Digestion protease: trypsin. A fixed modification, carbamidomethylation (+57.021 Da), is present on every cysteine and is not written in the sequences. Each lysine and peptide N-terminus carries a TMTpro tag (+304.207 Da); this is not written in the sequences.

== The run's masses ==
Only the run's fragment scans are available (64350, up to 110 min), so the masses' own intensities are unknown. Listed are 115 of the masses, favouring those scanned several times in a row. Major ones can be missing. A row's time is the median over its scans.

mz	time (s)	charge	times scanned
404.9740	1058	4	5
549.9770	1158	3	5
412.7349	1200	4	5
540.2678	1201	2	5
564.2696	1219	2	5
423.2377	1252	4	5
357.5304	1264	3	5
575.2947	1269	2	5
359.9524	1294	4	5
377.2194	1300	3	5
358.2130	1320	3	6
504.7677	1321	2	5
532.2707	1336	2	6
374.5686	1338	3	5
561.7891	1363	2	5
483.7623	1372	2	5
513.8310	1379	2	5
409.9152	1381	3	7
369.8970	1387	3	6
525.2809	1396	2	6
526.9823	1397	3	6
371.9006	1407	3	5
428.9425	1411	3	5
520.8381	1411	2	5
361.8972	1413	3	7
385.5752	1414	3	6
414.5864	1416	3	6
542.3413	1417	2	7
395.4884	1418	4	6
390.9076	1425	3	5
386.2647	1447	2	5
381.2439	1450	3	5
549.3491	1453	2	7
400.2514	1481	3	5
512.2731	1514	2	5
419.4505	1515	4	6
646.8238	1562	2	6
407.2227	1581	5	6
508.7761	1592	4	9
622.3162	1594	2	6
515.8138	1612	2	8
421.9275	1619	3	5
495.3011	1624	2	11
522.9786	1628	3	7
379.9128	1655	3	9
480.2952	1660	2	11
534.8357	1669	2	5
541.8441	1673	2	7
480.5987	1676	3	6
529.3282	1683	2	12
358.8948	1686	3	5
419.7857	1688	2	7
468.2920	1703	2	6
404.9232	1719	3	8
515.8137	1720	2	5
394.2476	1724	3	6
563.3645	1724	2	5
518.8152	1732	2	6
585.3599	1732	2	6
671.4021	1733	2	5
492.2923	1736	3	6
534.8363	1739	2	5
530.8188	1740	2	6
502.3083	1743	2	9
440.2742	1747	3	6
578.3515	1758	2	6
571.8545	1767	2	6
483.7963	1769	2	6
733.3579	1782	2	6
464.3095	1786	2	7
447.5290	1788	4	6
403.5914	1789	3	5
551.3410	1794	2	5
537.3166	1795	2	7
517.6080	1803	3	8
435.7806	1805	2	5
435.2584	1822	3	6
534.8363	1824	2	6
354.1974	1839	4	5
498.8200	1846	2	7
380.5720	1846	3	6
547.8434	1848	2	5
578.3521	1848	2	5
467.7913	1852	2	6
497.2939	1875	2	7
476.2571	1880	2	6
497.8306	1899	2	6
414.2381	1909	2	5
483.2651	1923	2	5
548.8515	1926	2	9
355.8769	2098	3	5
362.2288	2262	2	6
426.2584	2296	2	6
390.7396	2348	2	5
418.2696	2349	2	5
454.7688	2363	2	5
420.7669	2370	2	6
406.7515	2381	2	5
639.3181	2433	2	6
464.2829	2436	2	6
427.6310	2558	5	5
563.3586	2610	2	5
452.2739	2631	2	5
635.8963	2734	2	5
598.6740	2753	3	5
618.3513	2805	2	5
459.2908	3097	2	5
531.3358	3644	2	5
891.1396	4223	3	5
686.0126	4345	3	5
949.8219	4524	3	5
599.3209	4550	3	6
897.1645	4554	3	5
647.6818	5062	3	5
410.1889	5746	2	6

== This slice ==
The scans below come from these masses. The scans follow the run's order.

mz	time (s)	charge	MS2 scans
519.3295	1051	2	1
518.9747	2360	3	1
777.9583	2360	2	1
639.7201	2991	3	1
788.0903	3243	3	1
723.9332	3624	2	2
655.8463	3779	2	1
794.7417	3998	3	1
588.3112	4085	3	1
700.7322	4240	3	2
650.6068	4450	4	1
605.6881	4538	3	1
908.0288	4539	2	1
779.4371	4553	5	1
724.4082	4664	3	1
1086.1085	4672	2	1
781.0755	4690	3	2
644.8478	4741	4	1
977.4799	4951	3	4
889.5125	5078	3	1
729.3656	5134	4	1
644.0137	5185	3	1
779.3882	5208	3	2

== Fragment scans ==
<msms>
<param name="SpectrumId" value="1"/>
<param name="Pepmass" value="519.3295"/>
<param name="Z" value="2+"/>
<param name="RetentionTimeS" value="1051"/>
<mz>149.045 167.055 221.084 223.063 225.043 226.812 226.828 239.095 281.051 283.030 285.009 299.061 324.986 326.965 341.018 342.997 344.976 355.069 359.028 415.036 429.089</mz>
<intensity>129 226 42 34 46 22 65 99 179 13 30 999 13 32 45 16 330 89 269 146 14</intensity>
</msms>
Ions assigned: none made
Peptide call: not identified

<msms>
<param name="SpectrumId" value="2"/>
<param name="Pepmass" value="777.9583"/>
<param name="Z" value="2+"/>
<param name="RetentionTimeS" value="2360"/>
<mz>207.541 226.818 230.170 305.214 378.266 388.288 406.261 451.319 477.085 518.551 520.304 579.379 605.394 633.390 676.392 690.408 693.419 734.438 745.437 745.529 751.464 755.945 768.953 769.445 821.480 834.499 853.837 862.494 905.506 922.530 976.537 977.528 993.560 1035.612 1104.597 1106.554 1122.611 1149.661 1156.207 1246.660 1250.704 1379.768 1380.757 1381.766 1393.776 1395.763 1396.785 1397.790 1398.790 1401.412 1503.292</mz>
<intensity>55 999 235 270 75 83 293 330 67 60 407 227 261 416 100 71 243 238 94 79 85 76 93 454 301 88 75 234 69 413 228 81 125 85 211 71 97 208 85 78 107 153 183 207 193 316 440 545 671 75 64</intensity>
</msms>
Ions assigned:
ion	m/z
y1	451.319
y2	579.379
y3	693.419
y4	821.480
y5	922.530
y6	1035.612
y7	1149.661
b1	406.261
b2	520.304
b3	633.390
b4	734.438
b5	862.494
b6	976.537
b7	1104.597
y3-NH3	676.392
y5-NH3	905.506
a1	378.266
a3	605.394
a5	834.499
prec-H2O 2+	768.953
prec-NH3 2+	769.445
tag ion	305.214
Peptide call: TNITQNQK (prob. 99%)

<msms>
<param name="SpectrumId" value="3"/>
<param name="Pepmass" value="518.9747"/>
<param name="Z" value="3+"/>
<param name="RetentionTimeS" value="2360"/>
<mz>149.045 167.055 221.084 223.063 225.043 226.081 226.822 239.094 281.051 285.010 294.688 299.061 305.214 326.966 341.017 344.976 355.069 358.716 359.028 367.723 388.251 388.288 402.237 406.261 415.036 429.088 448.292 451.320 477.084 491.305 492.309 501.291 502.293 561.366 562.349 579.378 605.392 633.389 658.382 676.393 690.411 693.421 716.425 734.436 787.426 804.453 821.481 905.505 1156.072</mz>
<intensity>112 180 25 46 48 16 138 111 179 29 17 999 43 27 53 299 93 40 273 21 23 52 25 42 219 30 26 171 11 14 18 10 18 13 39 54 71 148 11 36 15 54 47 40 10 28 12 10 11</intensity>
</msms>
The same neutral mass as scan 2, at another charge and at about the same time. The peaks in common include scan 2's b1, b3, b4, y1, y2, y3 and y4.
Ions assigned:
ion	m/z
y1	451.320
y2	579.378
y3	693.421
y4	821.481
b1	406.261
b3	633.389
b4	734.436
y2-H2O	561.366
y2-NH3	562.349
y3-NH3	676.393
y4-NH3	804.453
y5-NH3	905.505
b2-H2O	502.293
b4-H2O	716.425
a2	492.309
a3	605.392
tag ion	305.214
Peptide call: TNITQNQK (prob. 99%)

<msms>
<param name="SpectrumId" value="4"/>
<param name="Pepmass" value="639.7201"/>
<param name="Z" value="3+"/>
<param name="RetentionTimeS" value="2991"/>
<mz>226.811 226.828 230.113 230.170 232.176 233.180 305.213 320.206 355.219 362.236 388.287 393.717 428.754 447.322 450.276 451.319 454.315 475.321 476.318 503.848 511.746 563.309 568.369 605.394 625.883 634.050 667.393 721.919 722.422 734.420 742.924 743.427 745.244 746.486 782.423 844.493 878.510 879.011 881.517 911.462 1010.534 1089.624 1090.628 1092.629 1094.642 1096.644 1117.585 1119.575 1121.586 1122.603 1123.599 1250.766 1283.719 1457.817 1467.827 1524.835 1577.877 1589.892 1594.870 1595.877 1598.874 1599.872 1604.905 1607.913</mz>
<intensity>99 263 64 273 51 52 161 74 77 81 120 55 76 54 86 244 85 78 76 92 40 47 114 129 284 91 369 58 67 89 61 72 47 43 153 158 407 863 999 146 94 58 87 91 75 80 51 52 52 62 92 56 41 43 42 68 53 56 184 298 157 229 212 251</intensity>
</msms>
Ions assigned:
ion	m/z
y1	451.319
y3	667.393
y4	782.423
y5	911.462
y6	1010.534
y7 2+	721.919
b1	362.236
b2	475.321
b3 2+	454.315
b4 2+	503.848
b5 2+	568.369
b6	1250.766
b6 2+	625.883
a2	447.322
prec-NH3 3+	634.050
tag ion	305.213
y7 2+ isotope	722.422
Peptide call: GLKVEDSEK (prob. 99%)

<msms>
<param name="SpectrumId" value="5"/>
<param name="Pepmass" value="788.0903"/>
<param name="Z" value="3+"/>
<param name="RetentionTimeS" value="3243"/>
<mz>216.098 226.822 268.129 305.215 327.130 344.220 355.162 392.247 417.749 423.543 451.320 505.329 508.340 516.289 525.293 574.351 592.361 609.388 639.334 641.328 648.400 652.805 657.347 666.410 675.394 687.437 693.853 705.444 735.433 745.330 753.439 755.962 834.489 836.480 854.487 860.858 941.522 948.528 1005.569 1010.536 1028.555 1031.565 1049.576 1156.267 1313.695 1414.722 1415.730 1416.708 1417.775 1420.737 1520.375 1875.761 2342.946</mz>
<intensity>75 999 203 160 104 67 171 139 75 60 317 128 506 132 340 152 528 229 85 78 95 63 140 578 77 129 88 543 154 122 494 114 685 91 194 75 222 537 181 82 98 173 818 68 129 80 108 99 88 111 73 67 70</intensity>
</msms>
Ions assigned:
ion	m/z
y1	451.320
y2	508.340
y3	609.388
y4	666.410
y5	753.439
y6	854.487
y7	941.522
y8	1028.555
y11	1313.695
y11 2+	657.347
y12	1414.722
b1	392.247
b2	505.329
b3	592.361
b4	705.444
b5	834.489
b6	948.528
b7	1049.576
y4-H2O	648.400
y5-H2O	735.433
y6-H2O	836.480
y8-H2O	1010.536
b3-H2O	574.351
b4-H2O	687.437
b7-H2O	1031.565
internal-NT	216.098
tag ion	305.215
y12 isotope	1415.730
Peptide call: SLSIENTPSTSSTSGTGK (prob. 99%)

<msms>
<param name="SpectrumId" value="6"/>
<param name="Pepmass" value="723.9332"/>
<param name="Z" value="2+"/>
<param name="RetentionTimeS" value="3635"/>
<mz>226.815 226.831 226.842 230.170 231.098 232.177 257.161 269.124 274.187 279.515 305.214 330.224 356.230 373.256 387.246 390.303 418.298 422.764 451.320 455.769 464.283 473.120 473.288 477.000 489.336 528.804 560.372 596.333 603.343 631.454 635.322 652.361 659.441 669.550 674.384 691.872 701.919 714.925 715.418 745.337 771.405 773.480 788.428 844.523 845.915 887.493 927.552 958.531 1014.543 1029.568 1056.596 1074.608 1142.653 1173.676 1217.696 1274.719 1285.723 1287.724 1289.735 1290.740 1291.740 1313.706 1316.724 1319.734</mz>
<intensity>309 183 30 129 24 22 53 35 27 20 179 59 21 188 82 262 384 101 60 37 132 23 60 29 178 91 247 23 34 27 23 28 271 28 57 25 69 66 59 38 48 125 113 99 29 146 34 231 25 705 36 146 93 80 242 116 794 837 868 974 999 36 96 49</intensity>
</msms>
Ions assigned:
ion	m/z
y2	274.187
y3	373.256
y5	603.343
y6	674.384
y7	788.428
y8	887.493
y9	958.531
y10	1029.568
b1	418.298
b2	489.336
b3	560.372
b4	659.441
b5	773.480
b6	844.523
b8	1074.608
b9	1173.676
y2-NH3	257.161
y3-NH3	356.230
y7-NH3	771.405
b7-H2O	927.552
b8-H2O	1056.596
a1	390.303
prec-H2O 2+	714.925
prec-NH3 2+	715.418
tag ion	305.214
Peptide call: IAAVNATEVVR (prob. 99%)

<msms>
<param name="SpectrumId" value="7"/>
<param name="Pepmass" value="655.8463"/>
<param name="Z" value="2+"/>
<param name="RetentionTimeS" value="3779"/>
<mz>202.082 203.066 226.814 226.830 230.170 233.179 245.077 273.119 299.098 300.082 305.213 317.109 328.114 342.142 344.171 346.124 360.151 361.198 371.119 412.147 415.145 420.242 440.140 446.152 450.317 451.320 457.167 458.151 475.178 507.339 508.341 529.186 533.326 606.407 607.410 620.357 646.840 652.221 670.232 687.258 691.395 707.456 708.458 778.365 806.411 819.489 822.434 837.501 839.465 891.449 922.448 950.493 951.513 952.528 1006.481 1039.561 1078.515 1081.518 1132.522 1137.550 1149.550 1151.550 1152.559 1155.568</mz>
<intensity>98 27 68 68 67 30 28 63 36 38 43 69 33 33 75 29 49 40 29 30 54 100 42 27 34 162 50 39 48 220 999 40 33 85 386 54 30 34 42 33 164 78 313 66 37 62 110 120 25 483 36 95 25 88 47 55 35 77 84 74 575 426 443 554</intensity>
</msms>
Ions assigned:
ion	m/z
y2	361.198
y6	778.365
y7	891.449
b1	420.242
b2	533.326
b3	620.357
b4	691.395
b5	822.434
b6	950.493
y2-NH3	344.171
prec-H2O 2+	646.840
tag ion	305.213
Peptide call: DISAMQWR (prob. 99%)

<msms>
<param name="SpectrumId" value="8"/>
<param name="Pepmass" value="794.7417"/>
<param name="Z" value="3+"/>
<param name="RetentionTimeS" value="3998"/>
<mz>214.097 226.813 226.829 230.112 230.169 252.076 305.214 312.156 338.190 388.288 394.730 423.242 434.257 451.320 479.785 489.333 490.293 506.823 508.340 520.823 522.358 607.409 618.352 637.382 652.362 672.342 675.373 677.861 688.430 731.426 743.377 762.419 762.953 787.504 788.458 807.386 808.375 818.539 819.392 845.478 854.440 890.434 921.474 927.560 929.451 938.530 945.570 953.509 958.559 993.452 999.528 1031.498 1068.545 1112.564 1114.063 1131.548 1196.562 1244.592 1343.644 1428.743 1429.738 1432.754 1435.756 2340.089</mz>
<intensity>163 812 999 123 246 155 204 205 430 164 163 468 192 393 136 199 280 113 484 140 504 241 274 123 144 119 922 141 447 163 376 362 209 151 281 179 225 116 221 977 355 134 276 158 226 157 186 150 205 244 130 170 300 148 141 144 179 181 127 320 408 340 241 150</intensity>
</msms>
Ions assigned:
ion	m/z
y7	807.386
y8	993.452
b2	490.293
b3	618.352
b4	675.373
b5	788.458
b6	845.478
b7	958.559
y6-CH4SO	672.342
y7-CH4SO	743.377
y8-CH4SO	929.451
y10-CH4SO	1131.548
internal-SAA	230.112
tag ion	305.214
Peptide call: GQQGIGISAATTWAQM(+15.99)TNAR (prob. 90%)

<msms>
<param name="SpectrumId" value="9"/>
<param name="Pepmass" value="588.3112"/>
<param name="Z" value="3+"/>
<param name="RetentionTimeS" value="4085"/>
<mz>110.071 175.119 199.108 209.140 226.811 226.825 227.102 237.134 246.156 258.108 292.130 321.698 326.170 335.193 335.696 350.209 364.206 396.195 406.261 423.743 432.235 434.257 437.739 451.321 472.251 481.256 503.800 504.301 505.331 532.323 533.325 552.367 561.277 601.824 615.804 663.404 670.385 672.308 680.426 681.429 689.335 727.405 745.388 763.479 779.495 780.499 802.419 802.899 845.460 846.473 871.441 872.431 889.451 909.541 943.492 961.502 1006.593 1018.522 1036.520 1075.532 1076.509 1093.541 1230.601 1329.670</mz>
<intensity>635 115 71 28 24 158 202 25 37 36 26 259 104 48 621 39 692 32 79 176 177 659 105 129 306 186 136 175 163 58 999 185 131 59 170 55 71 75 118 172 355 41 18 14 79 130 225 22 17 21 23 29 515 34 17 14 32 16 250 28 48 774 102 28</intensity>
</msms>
Ions assigned:
ion	m/z
y1	175.119
y2	246.156
y3	432.235
y4	561.277
y5	689.335
y6	802.419
y7	889.451
y8	1036.520
y9	1093.541
y10	1230.601
y10 2+	615.804
y11	1329.670
b1	434.257
b2	533.325
b3	670.385
b3 2+	335.696
b4	727.405
b4 2+	364.206
b5 2+	437.739
b6	961.502
b6 2+	481.256
b8 2+	601.824
y5-NH3	672.308
y7-H2O	871.441
y7-NH3	872.431
y9-H2O	1075.532
y9-NH3	1076.509
b6-H2O	943.492
b6-H2O 2+	472.251
a1	406.261
a2	505.331
internal-VH-CO	209.140
internal-VH	237.134
internal-QE	258.108
internal-GFS	292.130
imm. H	110.071
Peptide call: EVHGFSIQEWAR (prob. 99%)

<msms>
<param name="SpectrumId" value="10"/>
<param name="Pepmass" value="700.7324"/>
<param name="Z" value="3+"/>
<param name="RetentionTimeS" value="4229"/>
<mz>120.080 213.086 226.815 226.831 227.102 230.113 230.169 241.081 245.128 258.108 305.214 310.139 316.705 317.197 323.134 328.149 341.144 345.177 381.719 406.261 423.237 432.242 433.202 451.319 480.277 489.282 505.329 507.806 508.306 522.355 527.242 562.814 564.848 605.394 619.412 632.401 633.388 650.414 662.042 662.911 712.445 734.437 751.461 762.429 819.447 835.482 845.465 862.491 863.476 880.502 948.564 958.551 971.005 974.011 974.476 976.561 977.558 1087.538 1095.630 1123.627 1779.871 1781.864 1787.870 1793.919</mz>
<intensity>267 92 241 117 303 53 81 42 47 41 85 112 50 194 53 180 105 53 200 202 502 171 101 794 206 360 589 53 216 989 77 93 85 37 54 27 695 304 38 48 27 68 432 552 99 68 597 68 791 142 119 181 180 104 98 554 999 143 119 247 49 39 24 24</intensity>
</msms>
Ions assigned:
ion	m/z
y1	451.319
y2	522.355
y3	650.414
y4	751.461
y5	880.502
y6	977.558
y6 2+	489.282
y7 2+	562.814
b1	406.261
b2	505.329
b3	633.388
b4	762.429
b5	863.476
b6	976.561
b7	1123.627
y3-H2O	632.401
y3-NH3 2+	317.197
y4-NH3	734.437
y5-H2O	862.491
y5-NH3 2+	432.242
y6-H2O 2+	480.277
b5-H2O	845.465
b6-H2O	958.551
a3	605.394
a5	835.482
a6	948.564
a7	1095.630
internal-PE	227.102
internal-TQ	230.113
internal-FP	245.128
internal-QE	258.108
internal-PET-H2O	310.139
internal-PET	328.149
internal-PETQA	527.242
imm. F	120.080
tag ion	305.214
Peptide call: TVQETLFPETQAK (prob. 99%)

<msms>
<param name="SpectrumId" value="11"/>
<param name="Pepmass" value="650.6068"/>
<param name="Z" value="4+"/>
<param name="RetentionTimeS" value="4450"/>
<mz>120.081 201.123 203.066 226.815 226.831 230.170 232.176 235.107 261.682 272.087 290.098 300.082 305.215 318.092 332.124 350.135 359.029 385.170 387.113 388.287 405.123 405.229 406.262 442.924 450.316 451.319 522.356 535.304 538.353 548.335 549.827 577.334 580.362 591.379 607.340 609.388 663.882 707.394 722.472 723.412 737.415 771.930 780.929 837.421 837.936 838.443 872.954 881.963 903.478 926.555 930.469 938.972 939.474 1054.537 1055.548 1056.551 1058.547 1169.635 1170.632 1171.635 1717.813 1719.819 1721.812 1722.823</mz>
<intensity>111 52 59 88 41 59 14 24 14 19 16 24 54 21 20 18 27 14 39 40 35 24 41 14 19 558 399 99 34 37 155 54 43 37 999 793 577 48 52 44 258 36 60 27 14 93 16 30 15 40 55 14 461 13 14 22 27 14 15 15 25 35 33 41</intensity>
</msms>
Ions assigned:
ion	m/z
y1	451.319
y2	522.356
y2 2+	261.682
y3	609.388
y4	722.472
b1	406.262
b2	535.304
b4 2+	549.827
b5 2+	607.340
b6 2+	663.882
b7 2+	737.415
b8 2+	780.929
b9 2+	838.443
b10 2+	881.963
b11 2+	939.474
y3-H2O	591.379
b8-H2O 2+	771.930
b10-H2O 2+	872.954
b11-H2O 2+	930.469
internal-IS	201.123
internal-SD	203.066
internal-FS	235.107
internal-SDS-H2O	272.087
internal-SDS	290.098
internal-DSD-H2O	300.082
internal-DSD	318.092
internal-FSD-H2O	332.124
internal-FSD	350.135
internal-SDSD	405.123
internal-KD	548.335
imm. F	120.081
tag ion	305.215
Peptide call: TEMKDIFSDSDISAK (prob. 99%)

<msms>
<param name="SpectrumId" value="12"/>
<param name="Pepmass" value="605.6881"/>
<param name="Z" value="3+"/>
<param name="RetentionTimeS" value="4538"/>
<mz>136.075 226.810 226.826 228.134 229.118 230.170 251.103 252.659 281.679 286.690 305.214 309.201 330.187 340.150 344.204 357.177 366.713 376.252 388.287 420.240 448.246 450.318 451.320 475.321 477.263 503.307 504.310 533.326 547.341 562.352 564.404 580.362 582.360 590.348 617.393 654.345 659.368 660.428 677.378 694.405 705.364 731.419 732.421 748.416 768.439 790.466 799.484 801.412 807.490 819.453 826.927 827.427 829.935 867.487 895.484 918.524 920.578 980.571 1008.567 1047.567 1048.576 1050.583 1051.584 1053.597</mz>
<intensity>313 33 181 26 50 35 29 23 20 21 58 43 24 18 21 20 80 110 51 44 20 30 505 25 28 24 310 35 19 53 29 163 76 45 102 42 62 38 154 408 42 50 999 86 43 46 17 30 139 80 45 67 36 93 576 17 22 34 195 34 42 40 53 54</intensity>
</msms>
Ions assigned:
ion	m/z
y1	451.320
y2	580.362
y3	694.405
y4	807.490
y5	920.578
b1	376.252
b2	504.310
b3	617.393
b4	732.421
b5	895.484
b6	1008.567
y2-H2O	562.352
y2-H2O 2+	281.679
y3-NH3	677.378
y4-NH3	790.466
a5	867.487
a6	980.571
internal-IN	228.134
internal-LD	229.118
internal-QLD	357.177
imm. Y	136.075
tag ion	305.214
Peptide call: AQLDYLINEK (prob. 99%)
Probably mixed in: DIATNVEWMK (3+, m/z 605.67): b2 533.326, y2 582.360, y3 768.439, b5 819.453, b6 918.524, b7 1047.567

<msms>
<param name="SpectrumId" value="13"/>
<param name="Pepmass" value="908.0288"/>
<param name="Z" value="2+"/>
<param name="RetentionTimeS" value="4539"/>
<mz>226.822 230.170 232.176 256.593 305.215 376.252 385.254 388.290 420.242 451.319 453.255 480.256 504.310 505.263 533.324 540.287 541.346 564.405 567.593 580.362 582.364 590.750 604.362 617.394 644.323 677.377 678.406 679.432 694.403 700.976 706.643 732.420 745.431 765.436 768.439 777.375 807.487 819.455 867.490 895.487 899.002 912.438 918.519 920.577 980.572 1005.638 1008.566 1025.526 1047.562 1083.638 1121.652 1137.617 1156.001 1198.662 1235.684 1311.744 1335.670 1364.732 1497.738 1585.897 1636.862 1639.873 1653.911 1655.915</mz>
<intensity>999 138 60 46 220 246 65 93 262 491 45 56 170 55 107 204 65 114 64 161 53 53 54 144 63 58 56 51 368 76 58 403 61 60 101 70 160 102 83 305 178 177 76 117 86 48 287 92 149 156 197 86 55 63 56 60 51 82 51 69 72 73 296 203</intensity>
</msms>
The same neutral mass as scan 12, at another charge and at about the same time. Recurring here: that scan's b4, b5, b6, y1, y2, y3, y4 and y5.
Ions assigned:
ion	m/z
y1	451.319
y2	580.362
y3	694.403
y4	807.487
y5	920.577
y6	1083.638
y7	1198.662
y8	1311.744
b1	376.252
b2	504.310
b3	617.394
b4	732.420
b5	895.487
b6	1008.566
b7	1121.652
b8	1235.684
b9	1364.732
y3-NH3	677.377
a5	867.490
a6	980.572
internal-LDYL	505.263
tag ion	305.215
Peptide call: AQLDYLINEK (prob. 99%)
Probably mixed in: DIATNVEWMK (2+, m/z 908.00): b2 533.324, y2 582.364, b3 604.362, y3 768.439, b5 819.455, b6 918.519, b7 1047.562

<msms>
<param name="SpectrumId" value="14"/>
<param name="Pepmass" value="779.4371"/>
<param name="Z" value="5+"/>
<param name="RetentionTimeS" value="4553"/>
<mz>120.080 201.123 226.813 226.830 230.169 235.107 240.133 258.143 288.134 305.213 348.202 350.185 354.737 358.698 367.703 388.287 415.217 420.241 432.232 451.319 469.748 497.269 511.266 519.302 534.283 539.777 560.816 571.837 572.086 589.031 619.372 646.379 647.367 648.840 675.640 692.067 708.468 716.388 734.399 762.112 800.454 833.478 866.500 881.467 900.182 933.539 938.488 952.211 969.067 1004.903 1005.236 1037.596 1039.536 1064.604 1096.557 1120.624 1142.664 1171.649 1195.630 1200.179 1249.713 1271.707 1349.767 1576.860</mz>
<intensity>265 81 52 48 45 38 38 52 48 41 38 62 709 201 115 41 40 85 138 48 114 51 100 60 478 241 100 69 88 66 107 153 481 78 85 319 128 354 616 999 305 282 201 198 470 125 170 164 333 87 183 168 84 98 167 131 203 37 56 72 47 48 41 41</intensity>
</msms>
Ions assigned:
ion	m/z
y1	451.319
y3	708.468
y3 2+	354.737
y7	1120.624
y7 2+	560.816
y10 3+	589.031
y12 2+	969.067
y12 3+	646.379
y13 2+	1037.596
y13 3+	692.067
y15 2+	1142.664
y15 3+	762.112
y16 2+	1200.179
y16 3+	800.454
y17 2+	1249.713
y17 3+	833.478
y18 3+	866.500
y19 2+	1349.767
y19 3+	900.182
y21 3+	952.211
y23 3+	1004.903
b1	420.241
b2	534.283
b3	647.367
b4	734.399
b5	881.467
b6	938.488
b7	1039.536
b8	1096.557
b9	1195.630
b4-H2O	716.388
a3	619.372
internal-IS	201.123
internal-SF	235.107
internal-TGV-H2O	240.133
internal-TGV	258.143
internal-PLH	348.202
internal-TVVD	415.217
imm. F	120.080
tag ion	305.213
y23 3+ isotope	1005.236
Peptide call: DNISFGTGVTVVDPLHGDIVKPAEDTRK (prob. 99%)

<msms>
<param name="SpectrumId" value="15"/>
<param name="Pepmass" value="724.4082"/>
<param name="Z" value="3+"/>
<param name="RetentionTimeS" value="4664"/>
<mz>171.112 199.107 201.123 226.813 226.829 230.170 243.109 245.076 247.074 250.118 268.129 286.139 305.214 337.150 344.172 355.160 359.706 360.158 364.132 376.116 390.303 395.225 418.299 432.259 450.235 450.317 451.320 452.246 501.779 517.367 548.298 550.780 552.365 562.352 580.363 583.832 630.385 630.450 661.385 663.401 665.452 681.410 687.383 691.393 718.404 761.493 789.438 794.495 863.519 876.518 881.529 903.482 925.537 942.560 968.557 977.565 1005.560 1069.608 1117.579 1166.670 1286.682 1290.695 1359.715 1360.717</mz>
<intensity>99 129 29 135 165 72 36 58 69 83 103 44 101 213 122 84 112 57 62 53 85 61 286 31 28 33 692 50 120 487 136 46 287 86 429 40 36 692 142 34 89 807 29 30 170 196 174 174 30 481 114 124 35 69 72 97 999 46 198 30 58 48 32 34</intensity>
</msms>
Ions assigned:
ion	m/z
y1	451.320
y2	580.363
y3	681.410
y4	794.495
y5	881.529
y6	968.557
y7	1069.608
y8	1166.670
y8 2+	583.832
b1	418.299
b2	517.367
b3	630.450
b4	761.493
b5	876.518
b6	1005.560
b9	1290.695
y2-H2O	562.352
y3-H2O	663.401
y5-H2O	863.519
y5-H2O 2+	432.259
b10-H2O	1359.715
a1	390.303
a6	977.565
prec-H2O 3+	718.404
internal-PT-CO	171.112
internal-PT	199.107
internal-SL	201.123
internal-DE	245.076
internal-MD	247.074
internal-PTS-H2O	268.129
internal-PTS	286.139
internal-IMD	360.158
internal-MDE	376.116
tag ion	305.214
b10-H2O isotope	1360.717
Peptide call: IVIMDEPTSSLTEK (prob. 99%)
Probably mixed in: GGELGANVDIYNLTK (3+, m/z 724.74): b3 548.298, y2 552.365, b4 661.385, y3 665.452, b6 789.438, b7 903.482, y5 942.560, b9 1117.579

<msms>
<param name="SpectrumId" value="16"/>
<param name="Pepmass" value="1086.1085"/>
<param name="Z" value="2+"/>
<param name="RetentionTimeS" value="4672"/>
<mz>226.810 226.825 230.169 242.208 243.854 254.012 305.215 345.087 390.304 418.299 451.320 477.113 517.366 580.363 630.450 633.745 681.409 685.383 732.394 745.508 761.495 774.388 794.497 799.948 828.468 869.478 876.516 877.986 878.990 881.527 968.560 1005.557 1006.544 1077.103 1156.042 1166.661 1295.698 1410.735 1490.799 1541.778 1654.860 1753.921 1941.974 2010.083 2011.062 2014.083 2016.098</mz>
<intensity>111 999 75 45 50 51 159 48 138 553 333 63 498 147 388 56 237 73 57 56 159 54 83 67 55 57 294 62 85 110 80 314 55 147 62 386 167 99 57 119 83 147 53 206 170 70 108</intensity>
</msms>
Same neutral mass as scan 15, in a different charge state and at about the same time. Recurring here: that scan's b6, y1, y2, y3, y4, y5, y6 and y8.
Ions assigned:
ion	m/z
y1	451.320
y2	580.363
y3	681.409
y4	794.497
y5	881.527
y6	968.560
y8	1166.661
y9	1295.698
y10	1410.735
y11	1541.778
y12	1654.860
y13	1753.921
b1	418.299
b2	517.366
b3	630.450
b4	761.495
b5	876.516
b6	1005.557
b11	1490.799
a1	390.304
prec-H2O 2+	1077.103
tag ion	305.215
Peptide call: IVIMDEPTSSLTEK (prob. 99%)

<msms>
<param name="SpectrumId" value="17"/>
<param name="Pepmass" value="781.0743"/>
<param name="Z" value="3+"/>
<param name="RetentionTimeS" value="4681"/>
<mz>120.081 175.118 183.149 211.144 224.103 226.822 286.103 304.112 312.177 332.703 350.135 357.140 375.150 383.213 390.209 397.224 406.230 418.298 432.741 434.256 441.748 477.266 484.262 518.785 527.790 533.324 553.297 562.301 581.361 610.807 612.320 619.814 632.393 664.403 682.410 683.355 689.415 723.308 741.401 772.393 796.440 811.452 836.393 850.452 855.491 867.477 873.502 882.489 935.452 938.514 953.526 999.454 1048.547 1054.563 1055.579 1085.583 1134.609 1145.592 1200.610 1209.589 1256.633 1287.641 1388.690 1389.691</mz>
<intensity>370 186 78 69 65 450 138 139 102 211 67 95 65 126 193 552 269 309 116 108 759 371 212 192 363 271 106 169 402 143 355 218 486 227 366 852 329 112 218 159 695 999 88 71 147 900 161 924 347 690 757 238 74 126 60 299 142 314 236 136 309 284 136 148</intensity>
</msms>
Ions assigned:
ion	m/z
y1	175.118
y2	312.177
y3	383.213
y4	484.262
y5	612.320
y6	683.355
y7	796.440
y8	867.477
y9	938.514
y10	1085.583
y11	1200.610
y12	1287.641
y13	1388.690
b1	418.298
b2	581.361
b3	682.410
b4	811.452
b5	882.489
b6	953.526
b7	1054.563
b9	1256.633
y7-NH3 2+	390.209
y8-NH3	850.452
b3-H2O	664.403
internal-TSD-H2O	286.103
internal-TSD	304.112
internal-SDF	350.135
internal-ATSD	375.150
imm. F	120.081
y13 isotope	1389.691
Peptide call: LYTEAATSDFAALAQTAHR (prob. 99%)
Probably mixed in: EVVGPSFNPIYIM(+15.99)ADSGAR (3+, m/z 781.74): b2 533.324, b3 632.393, b4 689.415, y7 723.308, y8 836.393, b6 873.502, y9 999.454, b8 1134.609, y11 1209.589

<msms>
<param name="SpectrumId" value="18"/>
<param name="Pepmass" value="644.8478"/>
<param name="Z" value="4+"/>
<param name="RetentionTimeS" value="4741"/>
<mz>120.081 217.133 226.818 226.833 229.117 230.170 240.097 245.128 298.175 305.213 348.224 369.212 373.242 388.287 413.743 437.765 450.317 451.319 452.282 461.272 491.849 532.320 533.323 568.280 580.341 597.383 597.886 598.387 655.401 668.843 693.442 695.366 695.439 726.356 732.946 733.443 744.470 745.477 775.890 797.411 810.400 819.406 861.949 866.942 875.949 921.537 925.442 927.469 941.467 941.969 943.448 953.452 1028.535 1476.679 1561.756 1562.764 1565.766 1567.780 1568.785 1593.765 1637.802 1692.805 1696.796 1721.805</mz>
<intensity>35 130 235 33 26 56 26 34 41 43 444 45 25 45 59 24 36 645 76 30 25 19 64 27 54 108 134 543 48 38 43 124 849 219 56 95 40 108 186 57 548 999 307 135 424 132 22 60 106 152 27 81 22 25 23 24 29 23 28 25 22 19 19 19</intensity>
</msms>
Ions assigned:
ion	m/z
y1	451.319
y2	598.387
y3	695.439
y3 2+	348.224
y4 2+	413.743
b1	452.282
b2	580.341
b3	695.366
b5	953.452
b8 2+	668.843
b9 2+	726.356
b10 2+	775.890
b11	1637.802
b11 2+	819.406
b12 2+	875.949
b13 2+	941.467
b11-H2O 2+	810.400
b12-H2O 2+	866.942
internal-PF-CO	217.133
internal-EV	229.117
internal-PF	245.128
imm. F	120.081
tag ion	305.213
b13 2+ isotope	941.969
Peptide call: FQDEEVQRDVSIMPFK (prob. 99%)

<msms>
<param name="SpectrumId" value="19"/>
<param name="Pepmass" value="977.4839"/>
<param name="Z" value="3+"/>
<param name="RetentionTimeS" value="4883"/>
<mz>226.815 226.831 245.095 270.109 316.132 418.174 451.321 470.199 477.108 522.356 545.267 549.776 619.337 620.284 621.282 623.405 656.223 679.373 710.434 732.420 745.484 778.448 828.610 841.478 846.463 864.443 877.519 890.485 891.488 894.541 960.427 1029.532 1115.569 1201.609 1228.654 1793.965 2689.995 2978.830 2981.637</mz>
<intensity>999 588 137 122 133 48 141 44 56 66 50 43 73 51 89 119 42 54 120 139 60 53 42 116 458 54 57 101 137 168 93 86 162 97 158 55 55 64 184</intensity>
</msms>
Ions assigned:
ion	m/z
y1	451.321
y2	522.356
y3	623.405
y4	710.434
y5	841.478
y7	1029.532
b3	619.337
b4	732.420
b5	846.463
b8	1115.569
b9	1228.654
internal-PGD	270.109
internal-PM(+15.99)A	316.132
Peptide call: ENALNPGDLPM(+15.99)AWGN(+0.98)GMMSTAK (prob. 85%) / none of these (prob. 15%)

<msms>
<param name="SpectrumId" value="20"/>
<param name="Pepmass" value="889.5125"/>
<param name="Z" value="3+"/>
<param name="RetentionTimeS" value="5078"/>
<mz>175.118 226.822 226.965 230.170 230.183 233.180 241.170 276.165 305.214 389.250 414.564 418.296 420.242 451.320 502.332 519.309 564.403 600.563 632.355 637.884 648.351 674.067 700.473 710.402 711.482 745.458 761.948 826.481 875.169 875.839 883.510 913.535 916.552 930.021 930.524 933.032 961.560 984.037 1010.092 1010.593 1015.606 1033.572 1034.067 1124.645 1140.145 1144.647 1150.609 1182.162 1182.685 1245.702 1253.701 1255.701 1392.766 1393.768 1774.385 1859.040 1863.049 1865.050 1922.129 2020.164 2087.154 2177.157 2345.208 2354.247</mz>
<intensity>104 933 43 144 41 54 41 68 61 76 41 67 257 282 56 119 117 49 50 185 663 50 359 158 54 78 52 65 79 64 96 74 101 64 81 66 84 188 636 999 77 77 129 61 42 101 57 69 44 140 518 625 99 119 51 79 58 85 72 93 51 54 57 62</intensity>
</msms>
Ions assigned:
ion	m/z
y1	175.118
y2	276.165
y3	389.250
y4	502.332
y6	700.473
y8	916.552
y9	1015.606
y10	1144.647
y11	1245.702
y12	1392.766
y14	1922.129
y14 2+	961.560
y15 2+	1010.092
b1	420.242
b2	519.309
b3	648.351
b6 2+	637.884
b8 2+	761.948
b12 2+	984.037
b13 2+	1033.572
prec-H2O 3+	883.510
tag ion	305.214
y15 2+ isotope	1010.593
b13 2+ isotope	1034.067
y12 isotope	1393.768
Peptide call: DVEPPKFTEVTDVVLITR (prob. 99%)

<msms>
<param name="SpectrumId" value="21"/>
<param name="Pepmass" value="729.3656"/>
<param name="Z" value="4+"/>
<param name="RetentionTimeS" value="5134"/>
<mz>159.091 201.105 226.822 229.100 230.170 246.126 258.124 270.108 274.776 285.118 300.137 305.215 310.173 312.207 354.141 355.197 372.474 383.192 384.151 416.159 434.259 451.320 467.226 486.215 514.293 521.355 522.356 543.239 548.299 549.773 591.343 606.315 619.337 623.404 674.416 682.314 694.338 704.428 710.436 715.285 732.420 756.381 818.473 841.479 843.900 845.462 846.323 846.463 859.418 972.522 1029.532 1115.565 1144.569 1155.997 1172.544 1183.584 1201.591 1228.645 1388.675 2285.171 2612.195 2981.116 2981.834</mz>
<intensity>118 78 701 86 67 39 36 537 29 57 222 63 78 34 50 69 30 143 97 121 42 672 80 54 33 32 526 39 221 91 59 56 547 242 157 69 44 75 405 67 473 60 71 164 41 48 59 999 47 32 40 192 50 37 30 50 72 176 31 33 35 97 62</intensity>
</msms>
Against scan 19, the neutral mass is about 16.00 Da lighter. Shared peaks include scan 19's b8, b9, y1, y2, y3, y4, y5 and y7.
Ions assigned:
ion	m/z
y1	451.320
y2	522.356
y3	623.404
y3 2+	312.207
y4	710.436
y5	841.479
y6	972.522
y7	1029.532
y8	1144.569
y9	1201.591
y10 2+	694.338
y13 2+	843.900
b1	434.259
b2	548.299
b3	619.337
b4	732.420
b5	846.463
b8	1115.565
b9	1228.645
y9-H2O	1183.584
a3	591.343
a4	704.428
a5	818.473
internal-PM-CO	201.105
internal-PM	229.100
internal-AW	258.124
internal-PGD	270.108
internal-PMA	300.137
internal-PGDL	383.192
internal-NPGD	384.151
internal-WGN(+0.98)G	416.159
internal-PMAW	486.215
internal-PMAWG	543.239
imm. W	159.091
tag ion	305.215
Peptide call: ENALNPGDLPMAWGN(+0.98)GMMSTAK (prob. 98%)

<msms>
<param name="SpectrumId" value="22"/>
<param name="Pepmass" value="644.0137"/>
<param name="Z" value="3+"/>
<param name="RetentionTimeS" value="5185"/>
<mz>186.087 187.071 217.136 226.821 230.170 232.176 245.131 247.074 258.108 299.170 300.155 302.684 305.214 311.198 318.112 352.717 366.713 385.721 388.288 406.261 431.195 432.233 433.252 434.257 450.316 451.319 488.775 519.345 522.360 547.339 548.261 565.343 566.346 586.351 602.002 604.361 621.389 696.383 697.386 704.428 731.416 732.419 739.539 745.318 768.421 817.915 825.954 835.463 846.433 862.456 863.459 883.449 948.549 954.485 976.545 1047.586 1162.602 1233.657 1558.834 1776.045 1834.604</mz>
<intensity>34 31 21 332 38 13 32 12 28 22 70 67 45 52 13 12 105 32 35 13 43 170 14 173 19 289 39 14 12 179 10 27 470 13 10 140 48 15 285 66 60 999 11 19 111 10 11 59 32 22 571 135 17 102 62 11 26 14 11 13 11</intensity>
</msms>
Ions assigned:
ion	m/z
y1	451.319
y2	566.346
y3	697.386
y4	768.421
y5	883.449
y6	954.485
b1	434.257
b2	547.339
b3	604.361
b4	732.419
b5	863.459
b6	976.545
b7	1047.586
b8	1162.602
b3-H2O	586.351
b5-NH3	846.433
a1	406.261
a2	519.345
a4	704.428
a5	835.463
a6	948.549
internal-GQ	186.087
internal-AD	187.071
internal-ML-CO	217.136
internal-ML	245.131
internal-MD	247.074
internal-ADA	258.108
internal-IGQ	299.170
internal-LAD	300.155
internal-DAM	318.112
internal-MLAD	431.195
tag ion	305.214
Peptide call: EIGQMLADAMDK (prob. 99%)

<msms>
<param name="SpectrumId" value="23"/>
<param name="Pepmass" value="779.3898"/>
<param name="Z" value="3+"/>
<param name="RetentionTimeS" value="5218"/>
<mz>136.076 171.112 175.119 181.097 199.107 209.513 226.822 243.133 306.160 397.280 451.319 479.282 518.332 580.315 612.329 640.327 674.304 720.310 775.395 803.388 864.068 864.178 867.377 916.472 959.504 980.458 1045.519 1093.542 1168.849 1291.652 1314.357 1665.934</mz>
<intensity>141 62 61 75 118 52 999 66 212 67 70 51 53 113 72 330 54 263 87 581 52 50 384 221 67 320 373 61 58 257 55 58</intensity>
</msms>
Ions assigned:
ion	m/z
y1	175.119
y2	306.160
y6	720.310
y7	867.377
y8	980.458
y9	1093.542
y11	1291.652
b3	640.327
b4	803.388
b5	916.472
b6	1045.519
a3	612.329
a4	775.395
internal-PT-CO	171.112
internal-PT-H2O	181.097
internal-PT	199.107
internal-LE	243.133
imm. Y	136.076
Peptide call: DGYYLEPTILFGQNN(+0.98)MR (prob. 55%) / DGYYLEPTILFGQN(+0.98)NMR (prob. 20%) / DGYYLEPTILFGQ(+0.98)NNMR (prob. 20%)

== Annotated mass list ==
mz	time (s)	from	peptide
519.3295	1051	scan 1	unknown
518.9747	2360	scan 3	TNITQNQK
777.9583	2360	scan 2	TNITQNQK
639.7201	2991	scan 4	GLKVEDSEK
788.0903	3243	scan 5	SLSIENTPSTSSTSGTGK
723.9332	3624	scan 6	IAAVNATEVVR
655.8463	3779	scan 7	DISAMQWR
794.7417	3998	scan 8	GQQGIGISAATTWAQM(+15.99)TNAR
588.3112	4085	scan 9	EVHGFSIQEWAR
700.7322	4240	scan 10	TVQETLFPETQAK
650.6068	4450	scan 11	TEMKDIFSDSDISAK
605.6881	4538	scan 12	AQLDYLINEK
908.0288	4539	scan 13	AQLDYLINEK
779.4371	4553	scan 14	DNISFGTGVTVVDPLHGDIVKPAEDTRK
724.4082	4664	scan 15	IVIMDEPTSSLTEK
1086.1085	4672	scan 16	IVIMDEPTSSLTEK
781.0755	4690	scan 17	LYTEAATSDFAALAQTAHR
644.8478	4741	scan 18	FQDEEVQRDVSIMPFK
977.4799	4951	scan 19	ENALNPGDLPM(+15.99)AWGN(+0.98)GMMSTAK
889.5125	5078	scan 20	DVEPPKFTEVTDVVLITR
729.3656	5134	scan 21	ENALNPGDLPMAWGN(+0.98)GMMSTAK
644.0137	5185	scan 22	EIGQMLADAMDK
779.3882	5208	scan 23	DGYYLEPTILFGQNN(+0.98)MR (site uncertain)